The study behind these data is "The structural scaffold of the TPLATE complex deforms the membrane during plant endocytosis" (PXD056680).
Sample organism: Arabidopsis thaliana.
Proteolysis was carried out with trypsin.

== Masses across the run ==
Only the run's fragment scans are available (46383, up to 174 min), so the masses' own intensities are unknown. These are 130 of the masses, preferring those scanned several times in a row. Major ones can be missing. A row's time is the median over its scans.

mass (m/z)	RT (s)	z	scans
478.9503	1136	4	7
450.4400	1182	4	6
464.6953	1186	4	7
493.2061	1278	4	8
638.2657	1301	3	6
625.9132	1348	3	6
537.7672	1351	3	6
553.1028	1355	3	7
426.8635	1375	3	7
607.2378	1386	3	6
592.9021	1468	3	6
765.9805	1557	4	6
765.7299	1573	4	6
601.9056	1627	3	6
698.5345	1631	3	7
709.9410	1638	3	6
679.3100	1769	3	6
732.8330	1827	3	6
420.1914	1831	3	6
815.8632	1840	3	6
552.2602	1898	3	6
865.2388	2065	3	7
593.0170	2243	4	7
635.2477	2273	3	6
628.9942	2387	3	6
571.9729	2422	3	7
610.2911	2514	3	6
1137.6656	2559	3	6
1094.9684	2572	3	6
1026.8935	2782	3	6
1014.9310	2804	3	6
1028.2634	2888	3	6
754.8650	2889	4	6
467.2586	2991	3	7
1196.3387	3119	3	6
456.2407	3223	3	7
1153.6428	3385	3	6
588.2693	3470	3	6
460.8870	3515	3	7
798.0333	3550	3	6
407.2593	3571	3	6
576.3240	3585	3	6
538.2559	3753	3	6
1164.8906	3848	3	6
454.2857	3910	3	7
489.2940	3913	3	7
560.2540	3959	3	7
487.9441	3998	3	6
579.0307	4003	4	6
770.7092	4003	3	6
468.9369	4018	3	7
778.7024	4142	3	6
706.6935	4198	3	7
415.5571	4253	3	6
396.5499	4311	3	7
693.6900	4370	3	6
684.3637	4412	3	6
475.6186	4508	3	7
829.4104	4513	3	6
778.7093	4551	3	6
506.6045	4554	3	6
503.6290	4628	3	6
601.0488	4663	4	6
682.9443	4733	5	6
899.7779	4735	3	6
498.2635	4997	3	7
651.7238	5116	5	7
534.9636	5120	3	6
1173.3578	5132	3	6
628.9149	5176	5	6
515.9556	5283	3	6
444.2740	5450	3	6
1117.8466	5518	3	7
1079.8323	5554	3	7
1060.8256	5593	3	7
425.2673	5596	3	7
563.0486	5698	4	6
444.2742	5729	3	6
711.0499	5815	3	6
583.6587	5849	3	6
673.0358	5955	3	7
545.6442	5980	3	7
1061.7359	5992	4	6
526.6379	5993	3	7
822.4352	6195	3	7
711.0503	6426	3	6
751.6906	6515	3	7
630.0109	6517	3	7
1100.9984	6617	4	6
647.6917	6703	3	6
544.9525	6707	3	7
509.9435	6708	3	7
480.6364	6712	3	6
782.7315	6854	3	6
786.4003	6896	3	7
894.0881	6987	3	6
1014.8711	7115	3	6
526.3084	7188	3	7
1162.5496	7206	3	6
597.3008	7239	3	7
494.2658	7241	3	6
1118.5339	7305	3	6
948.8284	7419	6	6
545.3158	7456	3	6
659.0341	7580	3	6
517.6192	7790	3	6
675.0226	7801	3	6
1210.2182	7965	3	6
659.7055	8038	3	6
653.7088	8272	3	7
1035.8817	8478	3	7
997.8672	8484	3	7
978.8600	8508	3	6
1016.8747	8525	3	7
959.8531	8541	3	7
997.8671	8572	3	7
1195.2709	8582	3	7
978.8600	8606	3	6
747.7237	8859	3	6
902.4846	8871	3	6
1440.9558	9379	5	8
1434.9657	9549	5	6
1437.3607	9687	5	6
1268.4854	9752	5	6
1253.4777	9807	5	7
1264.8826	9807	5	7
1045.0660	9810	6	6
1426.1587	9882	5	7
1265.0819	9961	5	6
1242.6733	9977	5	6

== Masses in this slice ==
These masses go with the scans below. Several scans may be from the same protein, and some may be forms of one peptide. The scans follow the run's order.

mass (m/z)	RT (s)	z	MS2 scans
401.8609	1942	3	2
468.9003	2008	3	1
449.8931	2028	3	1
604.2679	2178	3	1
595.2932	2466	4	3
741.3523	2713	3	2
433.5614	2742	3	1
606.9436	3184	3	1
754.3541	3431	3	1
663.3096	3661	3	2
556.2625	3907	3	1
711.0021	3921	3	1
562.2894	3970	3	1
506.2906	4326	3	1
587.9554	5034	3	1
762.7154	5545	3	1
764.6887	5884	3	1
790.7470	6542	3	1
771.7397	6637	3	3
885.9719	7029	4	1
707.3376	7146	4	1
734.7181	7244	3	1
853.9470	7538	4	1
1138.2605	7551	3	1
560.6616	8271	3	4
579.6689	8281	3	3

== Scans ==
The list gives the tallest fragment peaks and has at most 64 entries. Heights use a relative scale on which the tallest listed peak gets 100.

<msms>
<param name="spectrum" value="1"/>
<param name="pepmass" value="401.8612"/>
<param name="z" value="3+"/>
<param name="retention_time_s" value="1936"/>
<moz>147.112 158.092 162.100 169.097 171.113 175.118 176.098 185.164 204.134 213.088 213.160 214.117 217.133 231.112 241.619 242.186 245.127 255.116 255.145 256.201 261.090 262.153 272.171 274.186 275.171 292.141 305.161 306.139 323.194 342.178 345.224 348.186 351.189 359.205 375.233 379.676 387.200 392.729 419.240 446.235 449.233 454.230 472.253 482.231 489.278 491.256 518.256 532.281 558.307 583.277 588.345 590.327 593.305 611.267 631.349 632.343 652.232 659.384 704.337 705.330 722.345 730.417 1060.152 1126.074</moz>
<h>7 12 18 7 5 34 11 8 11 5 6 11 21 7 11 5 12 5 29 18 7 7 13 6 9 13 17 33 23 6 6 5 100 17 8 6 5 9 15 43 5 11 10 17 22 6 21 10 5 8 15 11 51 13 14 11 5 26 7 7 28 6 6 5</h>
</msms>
Peptide call: RGHMEFSSPR (0.99)
From: Eukaryotic translation initiation factor 4G (EIF4G, Q76E23)
Annotated peaks:
158.092,y1-NH3
175.118,y1
176.098,b3^2+
241.619,b4^2+
255.145,y2-NH3
261.090,internal ME
272.171,y2
306.139,b5^2+
323.194,a3
342.178,y3-NH3
351.189,b3
359.205,y3
379.676,b6^2+
446.235,y4
482.231,b4
583.277,a5
593.305,y5
611.267,b5
704.337,y6-H2O
722.345,y6

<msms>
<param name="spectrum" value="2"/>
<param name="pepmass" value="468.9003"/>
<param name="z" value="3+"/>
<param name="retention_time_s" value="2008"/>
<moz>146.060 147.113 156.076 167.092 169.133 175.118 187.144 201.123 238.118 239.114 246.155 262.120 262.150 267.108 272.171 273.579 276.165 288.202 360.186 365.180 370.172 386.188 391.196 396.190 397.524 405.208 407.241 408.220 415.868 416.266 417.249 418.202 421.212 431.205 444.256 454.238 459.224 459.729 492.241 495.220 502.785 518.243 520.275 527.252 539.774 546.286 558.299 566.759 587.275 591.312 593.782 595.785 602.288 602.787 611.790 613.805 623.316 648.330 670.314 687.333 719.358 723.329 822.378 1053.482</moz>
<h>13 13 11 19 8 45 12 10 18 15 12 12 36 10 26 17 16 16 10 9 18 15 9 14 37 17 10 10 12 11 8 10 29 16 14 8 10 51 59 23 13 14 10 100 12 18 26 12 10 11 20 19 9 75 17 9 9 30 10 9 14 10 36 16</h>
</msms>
Peptide call: ITHPDTH(cam)EELR (0.70) or anything else (0.30)
From: Eukaryotic translation initiation factor 4G (EIF4G, Q76E23), if the peptide is right
Annotated peaks:
175.118,y1
187.144,a2
288.202,y2
397.524,y9^3+
417.249,y3
421.212,y6^2+
431.205,y10^3+
518.243,y8-H2O^2+
527.252,y8^2+
546.286,y4
587.275,y9-NH3^2+
595.785,y9^2+
1053.482,y8

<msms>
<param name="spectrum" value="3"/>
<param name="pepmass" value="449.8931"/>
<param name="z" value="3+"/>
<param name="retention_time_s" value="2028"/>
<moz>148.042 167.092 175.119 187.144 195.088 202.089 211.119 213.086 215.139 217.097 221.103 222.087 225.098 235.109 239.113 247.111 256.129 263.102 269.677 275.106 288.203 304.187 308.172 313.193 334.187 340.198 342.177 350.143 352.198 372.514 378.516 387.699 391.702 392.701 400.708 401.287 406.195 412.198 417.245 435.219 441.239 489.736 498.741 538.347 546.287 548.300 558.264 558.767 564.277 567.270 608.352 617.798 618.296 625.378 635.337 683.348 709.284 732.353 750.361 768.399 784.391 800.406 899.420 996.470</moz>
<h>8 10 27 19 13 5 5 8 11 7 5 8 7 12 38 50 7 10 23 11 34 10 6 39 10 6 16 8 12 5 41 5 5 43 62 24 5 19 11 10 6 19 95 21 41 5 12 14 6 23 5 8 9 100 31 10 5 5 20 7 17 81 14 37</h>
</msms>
Peptide call: ITHPDTHEELR (0.99)
From: Eukaryotic translation initiation factor 4G (EIF4G, Q76E23)
Annotated peaks:
175.119,y1
187.144,a2
215.139,b2
288.203,y2
334.187,b3-H2O
342.177,y5^2+
352.198,b3
378.516,y9^3+
392.701,y6^2+
412.198,y10^3+
417.245,y3
489.736,y8-H2O^2+
498.741,y8^2+
546.287,y4
558.264,y9-H2O^2+
558.767,y9-H2O^2+ isotope
564.277,b5
567.270,y9^2+
617.798,y10^2+
618.296,y10^2+ isotope
683.348,y5
784.391,y6
899.420,y7
996.470,y8

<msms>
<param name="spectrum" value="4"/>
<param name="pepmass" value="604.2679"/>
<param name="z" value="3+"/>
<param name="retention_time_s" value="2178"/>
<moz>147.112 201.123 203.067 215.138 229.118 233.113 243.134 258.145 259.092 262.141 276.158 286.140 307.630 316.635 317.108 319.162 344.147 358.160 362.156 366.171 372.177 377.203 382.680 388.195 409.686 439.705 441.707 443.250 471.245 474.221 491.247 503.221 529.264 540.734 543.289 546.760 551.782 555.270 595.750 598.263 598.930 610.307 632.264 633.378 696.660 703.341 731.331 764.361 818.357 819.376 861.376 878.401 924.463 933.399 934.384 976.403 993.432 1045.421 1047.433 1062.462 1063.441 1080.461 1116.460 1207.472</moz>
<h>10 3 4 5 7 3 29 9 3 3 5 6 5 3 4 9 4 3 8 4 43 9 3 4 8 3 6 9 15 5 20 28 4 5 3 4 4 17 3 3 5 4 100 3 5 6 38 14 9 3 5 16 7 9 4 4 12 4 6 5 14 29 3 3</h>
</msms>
Peptide call: RGSSDEVSDNC(cam)INTEK (0.99)
From: Eukaryotic translation initiation factor 4G (EIF4G, Q76E23)
Annotated peaks:
147.112,y1
201.123,internal EV-CO
203.067,internal SD
229.118,internal EV
258.145,y2-H2O
276.158,y2
307.630,b6-H2O^2+
316.635,b6^2+
317.108,internal SDN
344.147,internal DEV
366.171,b7^2+
377.203,y3
382.680,y6^2+
388.195,b4
409.686,b8^2+
439.705,y7^2+
474.221,y4-NH3
491.247,y4
503.221,b5
540.734,y9^2+
598.263,p-H2O^3+
632.264,b6
703.341,a7
731.331,b7
764.361,y6
818.357,b8
861.376,y7-NH3
878.401,y7
933.399,b9
976.403,y8-NH3
993.432,y8
1047.433,b10
1062.462,y9-H2O
1063.441,y9-NH3
1080.461,y9
1207.472,b11

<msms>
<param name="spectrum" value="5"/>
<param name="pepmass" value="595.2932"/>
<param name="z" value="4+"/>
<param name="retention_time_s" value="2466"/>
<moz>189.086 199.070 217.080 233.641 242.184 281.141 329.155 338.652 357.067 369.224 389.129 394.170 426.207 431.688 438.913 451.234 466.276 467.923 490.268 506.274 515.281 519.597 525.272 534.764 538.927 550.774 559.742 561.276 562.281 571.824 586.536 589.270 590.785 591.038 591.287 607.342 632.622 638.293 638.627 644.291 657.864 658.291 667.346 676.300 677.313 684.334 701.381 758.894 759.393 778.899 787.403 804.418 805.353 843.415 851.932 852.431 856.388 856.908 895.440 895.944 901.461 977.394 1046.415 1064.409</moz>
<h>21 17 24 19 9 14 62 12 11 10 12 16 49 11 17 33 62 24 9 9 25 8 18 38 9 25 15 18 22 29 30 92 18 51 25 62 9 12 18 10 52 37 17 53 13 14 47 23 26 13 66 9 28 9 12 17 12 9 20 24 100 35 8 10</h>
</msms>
Peptide call: RGDPYSEGDSTALKPHSNPPPR (0.99)
From: Eukaryotic translation initiation factor 4G (EIF4G, Q76E23)
Annotated peaks:
189.086,internal ST
199.070,internal SE-H2O
217.080,internal SE
233.641,y4^2+
242.184,internal LK
329.155,b3
338.652,b6^2+
369.224,y3
389.129,internal SEGD
394.170,b7-H2O^2+
426.207,b4
431.688,b8^2+
438.913,y12^3+
451.234,y8^2+
466.276,y4
467.923,y13^3+
515.281,y9^2+
525.272,y15^3+
561.276,a5
571.824,y10^2+
589.270,b5
590.785,p-H2O^4+
591.038,p-NH3^4+
591.287,p-NH3^4+ isotope
607.342,y11^2+
638.293,b18^3+
638.627,b18^3+ isotope
657.864,y12^2+
658.291,b6-H2O
667.346,y6
676.300,b6
701.381,y13^2+
758.894,y14^2+
759.393,y14^2+ isotope
787.403,y15^2+
843.415,y16-NH3^2+
851.932,y16^2+
852.431,y16^2+ isotope
895.440,y17^2+
895.944,y17^2+ isotope
901.461,y8
977.394,b9
1046.415,b10-H2O

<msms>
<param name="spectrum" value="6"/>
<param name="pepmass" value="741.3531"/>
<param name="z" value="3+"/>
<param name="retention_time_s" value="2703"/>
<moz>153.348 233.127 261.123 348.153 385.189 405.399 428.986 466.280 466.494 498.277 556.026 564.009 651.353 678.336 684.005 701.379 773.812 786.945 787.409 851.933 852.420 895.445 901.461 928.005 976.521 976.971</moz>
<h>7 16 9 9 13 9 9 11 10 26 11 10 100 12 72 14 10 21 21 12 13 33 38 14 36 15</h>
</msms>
Against scan 5, the neutral mass is about 156.11 Da lighter. The peaks in common include scan 5's y4, y8, y13^2+, y15^2+, y16^2+ and y17^2+.
Peptide call: GDPYSEGDSTALKPHSNPPPR (0.90)
From: Eukaryotic translation initiation factor 4G (EIF4G, Q76E23)
Annotated peaks:
348.153,internal PYS
466.280,y4
684.005,y19^3+
701.379,y13^2+
787.409,y15^2+
851.933,y16^2+
895.445,y17^2+
901.461,y8
976.971,y18^2+

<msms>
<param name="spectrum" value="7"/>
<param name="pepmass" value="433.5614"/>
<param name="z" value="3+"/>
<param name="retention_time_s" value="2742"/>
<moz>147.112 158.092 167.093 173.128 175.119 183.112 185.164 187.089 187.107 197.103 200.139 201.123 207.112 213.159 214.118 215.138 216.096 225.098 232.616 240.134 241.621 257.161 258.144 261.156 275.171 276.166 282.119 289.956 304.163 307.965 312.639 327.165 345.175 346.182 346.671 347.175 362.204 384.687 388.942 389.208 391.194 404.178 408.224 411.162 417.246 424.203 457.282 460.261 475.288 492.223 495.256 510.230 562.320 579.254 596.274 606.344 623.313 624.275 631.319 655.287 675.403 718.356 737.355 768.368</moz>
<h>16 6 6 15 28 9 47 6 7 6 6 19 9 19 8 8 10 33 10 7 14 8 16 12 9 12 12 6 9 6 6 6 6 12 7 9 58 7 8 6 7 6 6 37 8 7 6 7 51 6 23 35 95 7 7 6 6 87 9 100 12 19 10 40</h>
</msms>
Peptide call: SHGEVNISLSQK (0.99)
From: Eukaryotic translation initiation factor 4G (EIF4G, Q76E23)
Annotated peaks:
147.112,y1
173.128,internal IS-CO
183.112,internal IS-H2O
197.103,a2
201.123,internal IS
214.118,internal VN
216.096,internal SQ
225.098,b2
257.161,y2-H2O
258.144,y2-NH3
275.171,y2
282.119,b3
312.639,b6^2+
345.175,y3-NH3
362.204,y3
411.162,b4
457.282,y4-H2O
475.288,y4
492.223,b5-H2O
510.230,b5
562.320,y5
596.274,a6
624.275,b6
675.403,y6
737.355,b7

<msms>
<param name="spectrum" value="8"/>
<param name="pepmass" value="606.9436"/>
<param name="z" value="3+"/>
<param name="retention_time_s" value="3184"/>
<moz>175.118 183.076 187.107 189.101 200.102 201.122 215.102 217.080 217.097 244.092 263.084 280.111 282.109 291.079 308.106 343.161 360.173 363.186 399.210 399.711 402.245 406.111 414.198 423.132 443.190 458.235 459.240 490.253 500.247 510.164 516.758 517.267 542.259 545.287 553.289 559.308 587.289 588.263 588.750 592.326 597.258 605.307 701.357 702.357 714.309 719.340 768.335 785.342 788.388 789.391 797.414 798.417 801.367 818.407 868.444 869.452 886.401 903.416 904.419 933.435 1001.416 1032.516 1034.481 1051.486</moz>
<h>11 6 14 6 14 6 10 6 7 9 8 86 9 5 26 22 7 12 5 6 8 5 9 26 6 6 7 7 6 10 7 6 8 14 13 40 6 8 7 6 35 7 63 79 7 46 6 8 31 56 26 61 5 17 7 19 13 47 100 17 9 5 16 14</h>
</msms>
Peptide call: AQNEVDGATDVC(cam)PVSEK (0.99)
From: Eukaryotic translation initiation factor 4G (EIF4G, Q76E23)
Annotated peaks:
183.076,b2-NH3
200.102,b2
360.173,y6^2+
363.186,y3
443.190,b4
542.259,b5
559.308,y5
714.309,b7
719.340,y6
785.342,b8
818.407,y7
933.435,y8
1001.416,b10
1034.481,y9

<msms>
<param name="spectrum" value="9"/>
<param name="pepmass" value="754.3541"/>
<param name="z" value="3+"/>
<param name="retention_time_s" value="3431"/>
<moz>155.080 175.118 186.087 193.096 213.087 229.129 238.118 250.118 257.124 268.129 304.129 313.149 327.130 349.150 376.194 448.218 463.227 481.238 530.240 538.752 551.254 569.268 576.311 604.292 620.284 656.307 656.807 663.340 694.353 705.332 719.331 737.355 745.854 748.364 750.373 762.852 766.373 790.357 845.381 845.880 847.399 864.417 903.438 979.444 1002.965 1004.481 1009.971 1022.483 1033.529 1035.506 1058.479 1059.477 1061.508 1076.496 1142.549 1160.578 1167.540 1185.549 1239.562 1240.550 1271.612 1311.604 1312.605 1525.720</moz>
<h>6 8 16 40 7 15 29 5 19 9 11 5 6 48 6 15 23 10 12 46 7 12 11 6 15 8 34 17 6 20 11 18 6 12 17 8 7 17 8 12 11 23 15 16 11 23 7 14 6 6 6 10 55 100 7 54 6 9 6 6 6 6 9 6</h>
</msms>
Peptide call: GAGAPGSAPAPSTYPDNSSLSSNR (0.99)
From: Eukaryotic translation initiation factor 4G (EIF4G, Q76E23)
Annotated peaks:
155.080,internal PG
175.118,y1
186.087,b3
213.087,internal PD
229.129,a4
257.124,b4
313.149,internal APGS
327.130,internal PDN
376.194,y3
463.227,y4
481.238,internal PGSAPA
530.240,y10-NH3^2+
538.752,y10^2+
551.254,b8-H2O
569.268,b8
576.311,y5
620.284,y11^2+
663.340,y6
737.355,b10
750.373,y7
762.852,y14^2+
847.399,y8-NH3
864.417,y8
903.438,b12-H2O
979.444,y9
1002.965,y20^2+
1004.481,b13-H2O
1022.483,b13
1058.479,y10-H2O
1059.477,y10-NH3
1076.496,y10
1167.540,b14-H2O
1185.549,b14
1239.562,y11

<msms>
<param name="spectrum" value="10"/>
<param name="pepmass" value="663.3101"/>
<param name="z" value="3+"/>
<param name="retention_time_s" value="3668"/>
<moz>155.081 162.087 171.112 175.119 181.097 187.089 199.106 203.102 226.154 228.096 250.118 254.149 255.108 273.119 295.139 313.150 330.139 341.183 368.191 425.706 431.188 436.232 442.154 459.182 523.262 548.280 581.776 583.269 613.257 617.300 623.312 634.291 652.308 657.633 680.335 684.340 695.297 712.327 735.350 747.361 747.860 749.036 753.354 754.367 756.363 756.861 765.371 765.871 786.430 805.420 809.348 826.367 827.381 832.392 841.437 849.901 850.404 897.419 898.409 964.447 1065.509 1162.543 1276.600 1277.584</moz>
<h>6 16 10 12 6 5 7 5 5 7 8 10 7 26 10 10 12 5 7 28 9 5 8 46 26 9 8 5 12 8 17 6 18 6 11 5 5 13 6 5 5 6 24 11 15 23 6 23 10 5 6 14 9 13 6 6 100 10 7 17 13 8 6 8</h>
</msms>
Peptide call: (cam)-SQGEPGVGGPTNPTESFNR (0.75) or anything else (0.25)
From: a variant or close relative of Eukaryotic translation initiation factor 4G (EIF4G, Q76E23), if the peptide is right
Annotated peaks:
155.081,internal PG
171.112,internal PT-CO
175.119,y1
181.097,internal PT-H2O
199.106,internal PT
254.149,internal PGV
255.108,b2-H2O
273.119,b2
295.139,internal PTN-H2O
313.150,internal PTN
330.139,b3
368.191,internal PGVGG
425.706,y7^2+
431.188,a4
436.232,y3
442.154,b4-NH3
459.182,b4
523.262,y4
581.776,y10^2+
613.257,b6
634.291,y5-H2O
652.308,y5
657.633,p-NH3^3+
695.297,b7-NH3
712.327,b7
735.350,y6-H2O
753.354,y6
756.363,y15-H2O^2+
756.861,y15-NH3^2+
765.371,y15^2+
809.348,b9-NH3
826.367,b9
832.392,y7-H2O
849.901,y17-NH3^2+
850.404,y7
964.447,y8
1065.509,y9
1162.543,y10
1276.600,y12

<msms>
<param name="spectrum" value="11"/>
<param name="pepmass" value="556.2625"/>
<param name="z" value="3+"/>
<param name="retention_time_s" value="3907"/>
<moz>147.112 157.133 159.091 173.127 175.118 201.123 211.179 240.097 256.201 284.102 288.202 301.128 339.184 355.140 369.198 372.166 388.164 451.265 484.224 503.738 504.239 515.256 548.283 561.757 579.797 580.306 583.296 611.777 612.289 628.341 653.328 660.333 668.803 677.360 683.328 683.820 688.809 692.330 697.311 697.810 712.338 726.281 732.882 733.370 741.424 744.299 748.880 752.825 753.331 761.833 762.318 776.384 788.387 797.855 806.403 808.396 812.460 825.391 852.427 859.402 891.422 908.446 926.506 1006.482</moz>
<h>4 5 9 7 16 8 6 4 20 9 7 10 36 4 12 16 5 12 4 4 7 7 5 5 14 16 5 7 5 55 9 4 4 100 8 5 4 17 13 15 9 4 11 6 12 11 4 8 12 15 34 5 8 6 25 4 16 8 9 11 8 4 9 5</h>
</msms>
Peptide call: QC(cam)VSTEGVEPEYIR (0.99)
From: hypothetical protein (AN1_LOCUS26742, A0A654GF01)
Annotated peaks:
175.118,y1
288.202,y2
339.184,y5^2+
388.164,b3
451.265,y3
580.306,y4
660.333,y5-NH3
677.360,y5
744.299,b7-H2O
788.387,y6-H2O
806.403,y6

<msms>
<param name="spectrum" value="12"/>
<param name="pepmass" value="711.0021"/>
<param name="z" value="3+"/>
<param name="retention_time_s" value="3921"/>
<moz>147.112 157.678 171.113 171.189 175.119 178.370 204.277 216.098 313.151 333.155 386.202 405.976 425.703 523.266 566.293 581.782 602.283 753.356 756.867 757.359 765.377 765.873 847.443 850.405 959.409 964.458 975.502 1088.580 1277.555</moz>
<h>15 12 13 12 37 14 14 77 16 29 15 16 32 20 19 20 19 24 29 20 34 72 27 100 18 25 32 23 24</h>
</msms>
Peptide call: SQVTGEPGVGGPTNPTESFNR (0.90)
From: Eukaryotic translation initiation factor 4G (EIF4G, Q76E23)
Annotated peaks:
175.119,y1
216.098,b2
313.151,internal PTN
386.202,internal QVTG
425.703,y7^2+
523.266,y4
581.782,y10^2+
602.283,b6
753.356,y6
756.867,y15-NH3^2+
765.377,y15^2+
850.405,y7
964.458,y8

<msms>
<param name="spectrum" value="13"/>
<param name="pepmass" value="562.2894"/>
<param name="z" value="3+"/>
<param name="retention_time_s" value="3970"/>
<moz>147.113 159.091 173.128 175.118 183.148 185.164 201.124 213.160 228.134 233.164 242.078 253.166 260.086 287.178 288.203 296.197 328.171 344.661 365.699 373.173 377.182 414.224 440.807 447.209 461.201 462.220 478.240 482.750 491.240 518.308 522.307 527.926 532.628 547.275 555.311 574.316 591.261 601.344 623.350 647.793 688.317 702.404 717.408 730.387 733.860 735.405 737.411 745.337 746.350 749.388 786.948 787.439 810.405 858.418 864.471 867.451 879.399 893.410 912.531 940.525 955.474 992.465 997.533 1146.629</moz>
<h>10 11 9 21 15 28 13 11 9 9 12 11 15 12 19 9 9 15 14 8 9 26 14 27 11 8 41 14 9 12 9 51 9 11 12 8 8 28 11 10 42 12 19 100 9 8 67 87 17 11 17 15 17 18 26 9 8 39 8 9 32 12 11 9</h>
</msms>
Peptide call: IRPSFEPLGPEEADK (0.99)
From: EMB2765 (AXX17_At2g35650, A0A178VV92)
Annotated peaks:
147.113,y1
175.118,b3-H2O^2+
253.166,b2-NH3
344.661,y6^2+
365.699,b6^2+
373.173,y7^2+
414.224,b7^2+
461.201,internal PSFE
462.220,y4
478.240,y9^2+
591.261,y5
601.344,b5
688.317,y6
730.387,b6
745.337,y7
810.405,b7-NH3
858.418,y8
912.531,a8
940.525,b8
955.474,y9

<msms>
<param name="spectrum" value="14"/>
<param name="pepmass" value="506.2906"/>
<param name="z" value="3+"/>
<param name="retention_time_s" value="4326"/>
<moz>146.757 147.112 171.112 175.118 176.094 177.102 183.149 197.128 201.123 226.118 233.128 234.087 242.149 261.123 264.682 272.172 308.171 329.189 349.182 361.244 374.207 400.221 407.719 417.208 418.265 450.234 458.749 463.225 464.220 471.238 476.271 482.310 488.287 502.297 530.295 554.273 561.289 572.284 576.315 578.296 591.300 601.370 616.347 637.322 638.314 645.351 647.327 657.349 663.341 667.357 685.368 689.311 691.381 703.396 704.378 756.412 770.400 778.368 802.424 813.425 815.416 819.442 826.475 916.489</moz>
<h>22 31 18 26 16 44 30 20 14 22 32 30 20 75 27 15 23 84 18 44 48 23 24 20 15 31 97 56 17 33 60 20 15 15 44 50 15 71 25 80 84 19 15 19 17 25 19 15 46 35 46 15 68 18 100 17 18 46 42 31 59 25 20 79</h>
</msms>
Peptide call: VKPYLPQIC(cam)GTIK (0.99)
From: hypothetical protein (AN1_LOCUS26742, A0A654GF01)
Annotated peaks:
147.112,y1
201.123,y4-NH3^2+
361.244,y3
374.207,internal PYL
418.265,y4
450.234,y8-NH3^2+
458.749,y8^2+
488.287,b4
578.296,y5
601.370,b5
645.351,y11^2+
691.381,y6
819.442,y7
826.475,b7
916.489,y8

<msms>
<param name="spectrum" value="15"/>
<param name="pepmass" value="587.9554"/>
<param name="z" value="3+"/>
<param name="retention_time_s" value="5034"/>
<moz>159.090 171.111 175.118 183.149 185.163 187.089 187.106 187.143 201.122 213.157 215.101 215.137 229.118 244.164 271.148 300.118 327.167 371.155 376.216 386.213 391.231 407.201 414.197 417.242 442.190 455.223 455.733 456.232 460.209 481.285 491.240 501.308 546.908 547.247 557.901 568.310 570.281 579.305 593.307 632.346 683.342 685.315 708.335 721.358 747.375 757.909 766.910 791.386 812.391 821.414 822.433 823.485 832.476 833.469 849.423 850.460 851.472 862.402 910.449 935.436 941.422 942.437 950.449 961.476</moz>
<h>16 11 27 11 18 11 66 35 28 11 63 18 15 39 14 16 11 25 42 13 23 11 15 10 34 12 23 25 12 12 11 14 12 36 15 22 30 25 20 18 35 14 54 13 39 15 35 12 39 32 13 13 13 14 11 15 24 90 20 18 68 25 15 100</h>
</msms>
Peptide call: NRPLSDEELDAMFPK (0.99)
From: hypothetical protein (AN1_LOCUS26742, A0A654GF01)
Annotated peaks:
244.164,y2
271.148,b2
391.231,y3
481.285,b4
568.310,b5
593.307,y5
683.342,b6
708.335,y6
812.391,b7
821.414,y7
941.422,b8
950.449,y8

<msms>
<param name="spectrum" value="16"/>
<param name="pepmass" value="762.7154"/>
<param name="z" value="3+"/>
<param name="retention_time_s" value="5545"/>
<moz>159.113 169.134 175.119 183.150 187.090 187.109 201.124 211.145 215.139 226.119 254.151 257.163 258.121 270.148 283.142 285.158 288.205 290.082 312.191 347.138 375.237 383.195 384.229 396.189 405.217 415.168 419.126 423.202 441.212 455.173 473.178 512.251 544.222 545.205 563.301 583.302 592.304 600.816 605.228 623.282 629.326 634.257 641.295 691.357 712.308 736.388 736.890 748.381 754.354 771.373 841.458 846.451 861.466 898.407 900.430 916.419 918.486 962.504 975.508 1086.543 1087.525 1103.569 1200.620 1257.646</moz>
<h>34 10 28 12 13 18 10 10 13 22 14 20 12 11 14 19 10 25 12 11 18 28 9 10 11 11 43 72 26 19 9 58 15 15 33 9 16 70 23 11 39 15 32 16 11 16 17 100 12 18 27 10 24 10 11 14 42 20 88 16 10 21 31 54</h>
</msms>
Peptide call: SVC(cam)EEPITLGPQGGLGQGMSIR (0.99)
From: Eukaryotic translation initiation factor 4G (EIF4G, Q76E23)
Annotated peaks:
159.113,a2
175.119,y1
183.150,internal PI-CO
187.109,b2
201.124,internal SI
211.145,internal PI
215.139,internal IT
226.119,internal PQ
283.142,internal GPQ
285.158,internal GGLG
288.205,y2
290.082,internal C(cam)E
312.191,internal PIT
347.138,b3
375.237,y3
419.126,internal C(cam)EE
563.301,y5
592.304,y12-NH3^2+
600.816,y12^2+
605.228,b5
629.326,y13^2+
691.357,y6
736.388,y15^2+
736.890,y15^2+ isotope
748.381,y7
841.458,y17^2+
861.466,y8
898.407,b8-H2O
916.419,b8
918.486,y9
975.508,y10
1086.543,y11-NH3
1103.569,y11
1200.620,y12
1257.646,y13

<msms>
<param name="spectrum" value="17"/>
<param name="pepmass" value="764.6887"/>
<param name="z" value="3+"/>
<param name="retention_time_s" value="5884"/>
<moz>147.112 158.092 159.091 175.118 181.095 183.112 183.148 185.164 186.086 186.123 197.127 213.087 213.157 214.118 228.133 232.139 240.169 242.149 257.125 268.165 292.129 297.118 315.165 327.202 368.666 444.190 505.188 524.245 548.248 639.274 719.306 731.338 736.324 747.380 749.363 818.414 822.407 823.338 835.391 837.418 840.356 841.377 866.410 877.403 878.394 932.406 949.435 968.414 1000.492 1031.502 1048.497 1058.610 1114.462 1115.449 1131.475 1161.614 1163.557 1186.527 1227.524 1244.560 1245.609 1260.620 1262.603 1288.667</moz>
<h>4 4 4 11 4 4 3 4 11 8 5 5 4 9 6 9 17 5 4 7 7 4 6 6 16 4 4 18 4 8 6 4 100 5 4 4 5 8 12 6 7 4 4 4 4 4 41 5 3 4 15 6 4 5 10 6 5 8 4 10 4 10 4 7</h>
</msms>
Peptide call: ANAGFSYEYQLVNVPDYEGR (0.99)
From: EMB2765 (AXX17_At2g35650, A0A178VV92)
Annotated peaks:
158.092,a2
175.118,y1
181.095,y3^2+
185.164,internal LV-CO
186.086,b2
186.123,internal VN-CO
197.127,internal VP
213.087,internal PD
213.157,internal LV
214.118,internal VN
232.139,y2
242.149,internal QL
257.125,b3
292.129,internal YQ
297.118,b4-NH3
327.202,internal LVN
368.666,y6^2+
444.190,b5-NH3
505.188,internal PDYE
524.245,y4
548.248,b6
639.274,y5
719.306,y6-NH3
736.324,y6
823.338,b8-NH3
835.391,y7
840.356,b8
932.406,y8-NH3
949.435,y8
1048.497,y9
1114.462,b10-NH3
1131.475,b10
1227.524,b11-NH3
1244.560,b11

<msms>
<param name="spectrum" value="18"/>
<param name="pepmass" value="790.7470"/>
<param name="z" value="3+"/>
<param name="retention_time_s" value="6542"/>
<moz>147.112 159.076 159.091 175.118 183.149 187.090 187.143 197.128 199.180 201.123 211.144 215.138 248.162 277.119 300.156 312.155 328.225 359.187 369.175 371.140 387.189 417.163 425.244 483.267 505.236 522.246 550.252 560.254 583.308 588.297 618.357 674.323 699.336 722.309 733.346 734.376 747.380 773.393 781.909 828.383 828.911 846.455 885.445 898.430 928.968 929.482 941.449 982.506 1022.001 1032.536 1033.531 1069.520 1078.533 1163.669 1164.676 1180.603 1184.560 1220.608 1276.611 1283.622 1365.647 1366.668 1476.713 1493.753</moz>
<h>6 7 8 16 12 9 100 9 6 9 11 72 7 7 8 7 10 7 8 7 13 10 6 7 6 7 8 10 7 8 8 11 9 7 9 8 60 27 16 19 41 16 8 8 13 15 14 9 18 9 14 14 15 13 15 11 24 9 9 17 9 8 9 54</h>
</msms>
Peptide call: TLLGESLYPLVDQIESEH(cam)AAK (0.70) or anything else (0.30)
From: Polyadenylate-binding protein 4 (PAB4, O22173), if the peptide is right
Annotated peaks:
147.112,y1
183.149,internal PL-CO
187.143,a2
197.128,b2-H2O
201.123,y2-NH3
211.144,internal PL
215.138,b2
300.156,internal LGE
328.225,b3
387.189,internal LGES
483.267,y4
583.308,b6-H2O
699.336,y6
747.380,y13^2+
828.383,y7
828.911,y14^2+
885.445,y15^2+
928.968,y16^2+
1022.001,y18^2+
1069.520,y9
1078.533,y19^2+
1184.560,y10
1283.622,y11
1476.713,y13-NH3
1493.753,y13

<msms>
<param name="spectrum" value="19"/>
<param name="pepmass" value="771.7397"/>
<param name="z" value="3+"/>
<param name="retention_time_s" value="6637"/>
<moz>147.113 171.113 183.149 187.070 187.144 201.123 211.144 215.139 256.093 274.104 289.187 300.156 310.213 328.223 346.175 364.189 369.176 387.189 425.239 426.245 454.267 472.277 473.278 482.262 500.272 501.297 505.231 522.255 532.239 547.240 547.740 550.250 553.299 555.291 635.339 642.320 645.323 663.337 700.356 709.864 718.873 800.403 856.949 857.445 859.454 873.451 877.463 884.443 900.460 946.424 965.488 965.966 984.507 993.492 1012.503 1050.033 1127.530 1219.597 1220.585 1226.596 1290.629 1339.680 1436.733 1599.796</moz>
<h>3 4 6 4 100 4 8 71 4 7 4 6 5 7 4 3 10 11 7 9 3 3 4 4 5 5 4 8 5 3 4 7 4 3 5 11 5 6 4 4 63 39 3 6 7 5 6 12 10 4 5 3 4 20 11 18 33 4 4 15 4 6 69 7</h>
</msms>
Peptide call: TLLGESLYPLVDQIESEHAAK (0.99)
From: Polyadenylate-binding protein 4 (PAB4, O22173)
Annotated peaks:
147.113,y1
171.113,internal LG
183.149,internal PL-CO
187.070,internal GE
187.144,a2
201.123,y2-NH3
211.144,internal PL
215.139,b2
256.093,internal GES-H2O
274.104,internal GES
289.187,y3
300.156,internal LGE
310.213,b3-H2O
328.223,b3
387.189,internal LGES
425.239,internal PLVD
426.245,y4
473.278,internal YPLV
553.299,internal PLVDQ
555.291,y5
642.320,y6
700.356,y19^3+
709.864,y13-H2O^2+
718.873,y13^2+
800.403,y14^2+
856.949,y15^2+
857.445,y15^2+ isotope
859.454,b8-H2O
877.463,b8
884.443,y8
900.460,y16^2+
993.492,y18^2+
1012.503,y9
1050.033,y19^2+
1127.530,y10
1226.596,y11
1339.680,y12
1436.733,y13
1599.796,y14

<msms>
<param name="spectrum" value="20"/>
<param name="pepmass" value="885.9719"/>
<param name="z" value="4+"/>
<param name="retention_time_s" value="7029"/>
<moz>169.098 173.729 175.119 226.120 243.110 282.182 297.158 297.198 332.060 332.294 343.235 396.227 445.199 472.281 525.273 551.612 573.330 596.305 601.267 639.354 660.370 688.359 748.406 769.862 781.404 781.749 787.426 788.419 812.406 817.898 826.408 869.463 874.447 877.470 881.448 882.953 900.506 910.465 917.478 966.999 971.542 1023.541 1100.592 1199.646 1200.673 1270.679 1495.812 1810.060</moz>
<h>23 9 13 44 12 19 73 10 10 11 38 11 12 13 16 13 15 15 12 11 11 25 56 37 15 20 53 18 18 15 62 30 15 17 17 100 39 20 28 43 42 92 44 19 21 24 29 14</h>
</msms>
Peptide call: KESSNVVHDVSNQNLLPAIPQAVEAIVDTEPVK (0.99)
From: Eukaryotic translation initiation factor 4G (EIF4G, Q76E23)
Annotated peaks:
169.098,internal PA
226.120,internal PQ
243.110,internal NQ
282.182,internal LPA
297.158,internal PQA
343.235,y3
396.227,internal PQAV
472.281,y4
573.330,y5
596.305,internal PQAVEA
688.359,y6
748.406,y14^2+
769.862,b14^2+
781.404,b22^3+
787.426,y7
817.898,b15-NH3^2+
826.408,b15^2+
874.447,b16-NH3^2+
881.448,b8
882.953,b16^2+
900.506,y8
966.999,b18^2+
971.542,y9
1023.541,b19^2+
1100.592,y10
1199.646,y11
1270.679,y12
1495.812,y14

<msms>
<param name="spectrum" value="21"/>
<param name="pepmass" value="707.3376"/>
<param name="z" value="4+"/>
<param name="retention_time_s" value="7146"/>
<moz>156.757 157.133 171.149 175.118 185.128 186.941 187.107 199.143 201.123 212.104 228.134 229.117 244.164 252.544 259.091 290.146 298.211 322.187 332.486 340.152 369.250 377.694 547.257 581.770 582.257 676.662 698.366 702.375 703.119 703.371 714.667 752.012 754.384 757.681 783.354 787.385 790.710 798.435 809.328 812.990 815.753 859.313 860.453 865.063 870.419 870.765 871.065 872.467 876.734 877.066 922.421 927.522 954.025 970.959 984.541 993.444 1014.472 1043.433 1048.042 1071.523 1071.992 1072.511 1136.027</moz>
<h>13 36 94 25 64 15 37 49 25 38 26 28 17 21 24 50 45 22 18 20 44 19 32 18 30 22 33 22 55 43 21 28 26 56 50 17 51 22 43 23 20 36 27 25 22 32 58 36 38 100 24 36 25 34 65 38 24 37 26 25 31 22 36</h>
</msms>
Peptide call: VVEEVENSYLVHDVEEMAHIVDDR (0.90)
From: EMB2765 (AXX17_At2g35650, A0A178VV92)
Annotated peaks:
171.149,a2
175.118,y1
199.143,b2
290.146,y2
322.187,internal AHI
377.694,y6^2+
714.667,y18^3+
754.384,y6
757.681,y19^3+
783.354,y13^2+
790.710,y20^3+
876.734,y22^3+
877.066,y22^3+ isotope
970.959,y16^2+
1014.472,y17^2+
1136.027,y19^2+

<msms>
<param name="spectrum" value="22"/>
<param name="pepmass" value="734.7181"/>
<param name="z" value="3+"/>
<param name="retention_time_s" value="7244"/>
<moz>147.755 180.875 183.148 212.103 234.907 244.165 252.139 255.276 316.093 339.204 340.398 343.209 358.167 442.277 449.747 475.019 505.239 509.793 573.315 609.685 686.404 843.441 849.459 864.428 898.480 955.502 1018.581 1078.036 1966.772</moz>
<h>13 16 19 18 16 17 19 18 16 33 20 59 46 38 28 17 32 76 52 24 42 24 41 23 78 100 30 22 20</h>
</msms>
Peptide call: ASQAFPLQFGSLGPDLMVPAR (0.90)
From: Eukaryotic translation initiation factor 4G (EIF4G, Q76E23)
Annotated peaks:
339.204,internal PLQ
343.209,y3
358.167,b4
442.277,y4
449.747,y8^2+
505.239,b5
573.315,y5
686.404,y6
843.441,b8
849.459,y16^2+
898.480,y8
955.502,y9

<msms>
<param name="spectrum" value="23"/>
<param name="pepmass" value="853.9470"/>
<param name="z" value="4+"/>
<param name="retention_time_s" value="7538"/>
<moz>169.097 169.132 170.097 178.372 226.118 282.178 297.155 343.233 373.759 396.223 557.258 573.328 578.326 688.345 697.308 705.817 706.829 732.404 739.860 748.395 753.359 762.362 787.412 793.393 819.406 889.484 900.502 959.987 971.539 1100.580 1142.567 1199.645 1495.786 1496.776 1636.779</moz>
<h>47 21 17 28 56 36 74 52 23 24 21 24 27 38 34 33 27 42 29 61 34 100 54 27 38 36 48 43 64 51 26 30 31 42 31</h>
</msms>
Relative to scan 20, the neutral mass is about 128.10 Da lighter. Recurring here: that scan's y6, y7, y8, y9, y10, y11, y14 and y14^2+. Moved by the same mass, divided by the ion's charge: scan 20's b8 to 753.359 (b7 here), b14^2+ to 705.817 (b13^2+ here), b15^2+ to 762.362 (b14^2+ here).
Peptide call: ESSNVVHDVSNQNLLPAIPQAVEAIVDTEPVK (0.90)
From: Eukaryotic translation initiation factor 4G (EIF4G, Q76E23)
Annotated peaks:
169.097,internal PA
226.118,internal PQ
282.178,internal LPA
297.155,internal PQA
343.233,y3
396.223,internal PQAV
573.328,y5
578.326,internal PAIPQA
688.345,y6
697.308,b13-NH3^2+
705.817,b13^2+
748.395,y14^2+
753.359,b7
762.362,b14^2+
787.412,y7
900.502,y8
971.539,y9
1100.580,y10
1199.645,y11
1495.786,y14
1636.779,b15

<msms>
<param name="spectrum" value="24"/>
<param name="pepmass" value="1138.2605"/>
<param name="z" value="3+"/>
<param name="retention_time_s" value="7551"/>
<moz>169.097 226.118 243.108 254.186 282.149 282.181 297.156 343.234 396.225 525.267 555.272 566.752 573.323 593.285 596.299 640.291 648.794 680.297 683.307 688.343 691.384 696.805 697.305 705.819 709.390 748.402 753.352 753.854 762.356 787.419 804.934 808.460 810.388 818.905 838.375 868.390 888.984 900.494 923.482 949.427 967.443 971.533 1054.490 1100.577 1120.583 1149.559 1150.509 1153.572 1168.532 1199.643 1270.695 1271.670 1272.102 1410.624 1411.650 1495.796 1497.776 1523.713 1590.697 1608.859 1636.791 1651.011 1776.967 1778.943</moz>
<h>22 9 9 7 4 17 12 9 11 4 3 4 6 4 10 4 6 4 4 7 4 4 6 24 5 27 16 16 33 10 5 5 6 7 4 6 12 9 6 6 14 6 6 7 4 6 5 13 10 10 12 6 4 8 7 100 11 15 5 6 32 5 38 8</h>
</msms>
The same neutral mass as scan 23, at another charge and at about the same time. Shared peaks include that scan's y6, y7, y8, y9, y10, y11, y14 and y14^2+.
Peptide call: ESSNVVHDVSNQNLLPAIPQAVEAIVDTEPVK (0.99)
From: Eukaryotic translation initiation factor 4G (EIF4G, Q76E23)
Annotated peaks:
169.097,internal PA
226.118,internal PQ
243.108,internal NQ
282.181,internal LPA
297.156,internal PQA
343.234,y3
396.225,internal PQAV
525.267,internal PQAVE
573.323,y5
596.299,internal PQAVEA
640.291,b12-NH3^2+
648.794,b12^2+
688.343,y6
696.805,b13-H2O^2+
697.305,b13-NH3^2+
705.819,b13^2+
748.402,y14^2+
753.352,b7
753.854,b14-NH3^2+
762.356,b14^2+
787.419,y7
804.934,y15^2+
810.388,b15-NH3^2+
818.905,b15^2+
868.390,b8
888.984,y17^2+
900.494,y8
949.427,b9-H2O
967.443,b9
971.533,y9
1054.490,b10
1100.577,y10
1150.509,b11-H2O
1168.532,b11
1199.643,y11
1270.695,y12
1410.624,b13
1495.796,y14
1523.713,b14
1608.859,y15
1636.791,b15
1776.967,y17

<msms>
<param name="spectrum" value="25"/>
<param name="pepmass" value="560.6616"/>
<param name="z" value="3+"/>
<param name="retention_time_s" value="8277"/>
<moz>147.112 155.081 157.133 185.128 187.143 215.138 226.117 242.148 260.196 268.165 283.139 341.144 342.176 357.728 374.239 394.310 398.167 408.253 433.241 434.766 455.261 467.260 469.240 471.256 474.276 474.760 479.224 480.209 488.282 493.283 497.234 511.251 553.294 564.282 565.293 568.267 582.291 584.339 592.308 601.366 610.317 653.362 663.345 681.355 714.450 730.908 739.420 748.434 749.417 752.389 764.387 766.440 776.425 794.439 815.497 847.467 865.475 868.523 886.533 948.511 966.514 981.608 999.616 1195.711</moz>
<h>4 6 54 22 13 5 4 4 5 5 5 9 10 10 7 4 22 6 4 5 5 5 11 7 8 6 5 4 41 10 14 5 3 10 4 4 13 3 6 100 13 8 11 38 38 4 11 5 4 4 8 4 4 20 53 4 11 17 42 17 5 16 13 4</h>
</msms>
Peptide call: AIGPQDVLATLLNNLK (0.99)
From: hypothetical protein (AN1_LOCUS26742, A0A654GF01)
Annotated peaks:
147.112,y1
155.081,internal GP
157.133,a2
185.128,b2
187.143,internal TL-CO
215.138,internal TL
226.117,internal PQ
242.148,b3
260.196,y2
268.165,internal IGP
283.139,internal GPQ
341.144,internal PQD
342.176,internal LNN
357.728,y6^2+
374.239,y3
398.167,internal GPQD
408.253,y7^2+
434.766,y8-H2O^2+
455.261,internal LLNN
467.260,b5
471.256,y4-NH3
488.282,y4
553.294,internal PQDVL
564.282,b6-H2O
582.291,b6
584.339,y5-NH3
601.366,y5
653.362,a7
663.345,b7-H2O
681.355,b7
714.450,y6
739.420,y14-H2O^2+
766.440,a8
776.425,b8-H2O
794.439,b8
815.497,y7
847.467,b9-H2O
865.475,b9
868.523,y8-H2O
886.533,y8
948.511,b10-H2O
981.608,y9-H2O
999.616,y9
1195.711,y11-H2O

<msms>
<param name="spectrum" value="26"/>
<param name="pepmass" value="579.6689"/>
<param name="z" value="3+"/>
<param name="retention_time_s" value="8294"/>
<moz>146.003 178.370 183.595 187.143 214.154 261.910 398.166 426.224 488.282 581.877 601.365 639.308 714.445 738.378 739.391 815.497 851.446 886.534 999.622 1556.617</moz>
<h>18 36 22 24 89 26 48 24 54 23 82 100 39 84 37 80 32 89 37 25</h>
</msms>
Peptide call: (cam)-AIGPQDVLATLLNNLK (0.30) or AIGPQD(cam)VLATLLNNLK (0.05) or anything else (0.65)
From: hypothetical protein (AN1_LOCUS26742, A0A654GF01), if the peptide is right
Annotated peaks under the best match:
214.154,a2
398.166,internal GPQD
488.282,y4
601.365,y5
639.308,b6
714.445,y6
738.378,b7
815.497,y7
886.534,y8
999.622,y9

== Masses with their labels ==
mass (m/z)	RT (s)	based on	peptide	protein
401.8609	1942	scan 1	RGHMEFSSPR	EIF4G
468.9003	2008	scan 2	ITHPDTH(cam)EELR (uncertain)	EIF4G, if the peptide is right
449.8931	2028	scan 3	ITHPDTHEELR	EIF4G
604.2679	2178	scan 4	RGSSDEVSDNC(cam)INTEK	EIF4G
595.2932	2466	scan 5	RGDPYSEGDSTALKPHSNPPPR	EIF4G
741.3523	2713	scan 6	GDPYSEGDSTALKPHSNPPPR	EIF4G
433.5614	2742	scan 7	SHGEVNISLSQK	EIF4G
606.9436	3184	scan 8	AQNEVDGATDVC(cam)PVSEK	EIF4G
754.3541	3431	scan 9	GAGAPGSAPAPSTYPDNSSLSSNR	EIF4G
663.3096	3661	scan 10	(cam)-SQGEPGVGGPTNPTESFNR (uncertain)	a variant or close relative of EIF4G, if the peptide is right
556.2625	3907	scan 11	QC(cam)VSTEGVEPEYIR	hypothetical protein (A0A654GF01)
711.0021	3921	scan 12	SQVTGEPGVGGPTNPTESFNR	EIF4G
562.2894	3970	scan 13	IRPSFEPLGPEEADK	EMB2765 (A0A178VV92)
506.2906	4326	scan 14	VKPYLPQIC(cam)GTIK	hypothetical protein (A0A654GF01)
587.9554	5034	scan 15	NRPLSDEELDAMFPK	hypothetical protein (A0A654GF01)
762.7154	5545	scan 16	SVC(cam)EEPITLGPQGGLGQGMSIR	EIF4G
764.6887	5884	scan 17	ANAGFSYEYQLVNVPDYEGR	EMB2765 (A0A178VV92)
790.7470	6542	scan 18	TLLGESLYPLVDQIESEH(cam)AAK (uncertain)	PAB4, if the peptide is right
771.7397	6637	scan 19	TLLGESLYPLVDQIESEHAAK	PAB4
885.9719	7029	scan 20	KESSNVVHDVSNQNLLPAIPQAVEAIVDTEPVK	EIF4G
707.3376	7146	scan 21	VVEEVENSYLVHDVEEMAHIVDDR	EMB2765 (A0A178VV92)
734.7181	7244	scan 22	ASQAFPLQFGSLGPDLMVPAR	EIF4G
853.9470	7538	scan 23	ESSNVVHDVSNQNLLPAIPQAVEAIVDTEPVK	EIF4G
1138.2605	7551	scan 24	ESSNVVHDVSNQNLLPAIPQAVEAIVDTEPVK	EIF4G
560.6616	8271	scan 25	AIGPQDVLATLLNNLK	hypothetical protein (A0A654GF01)
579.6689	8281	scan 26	(cam)-AIGPQDVLATLLNNLK (only a guess)	hypothetical protein (A0A654GF01), if the peptide is right

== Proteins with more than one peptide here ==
- Scans 1, 3, 4, 5, 6, 7, 8, 9, 12, 16, 20, 22, 23 and 24: 13 peptides of Eukaryotic translation initiation factor 4G (EIF4G, Q76E23). These scans cover residues 42-65, 102-122, 157-177, 378-388, 392-413, 537-548, 750-766, 843-875, 903-918, 1362-1371 and 1420-1441 of its 1727 residues. Scans 2 and 10 may belong here too.
- Scans 11, 14, 15 and 25: 4 peptides of hypothetical protein (AN1_LOCUS26742, A0A654GF01). These scans cover residues 360-374, 759-772, 891-903 and 1053-1068 of its 1270 residues. Scan 26 may belong here too.
- Scans 13, 17 and 21: 3 peptides of EMB2765 (AXX17_At2g35650, A0A178VV92). These scans cover residues 613-627, 1230-1249 and 1405-1428 of its 1509 residues.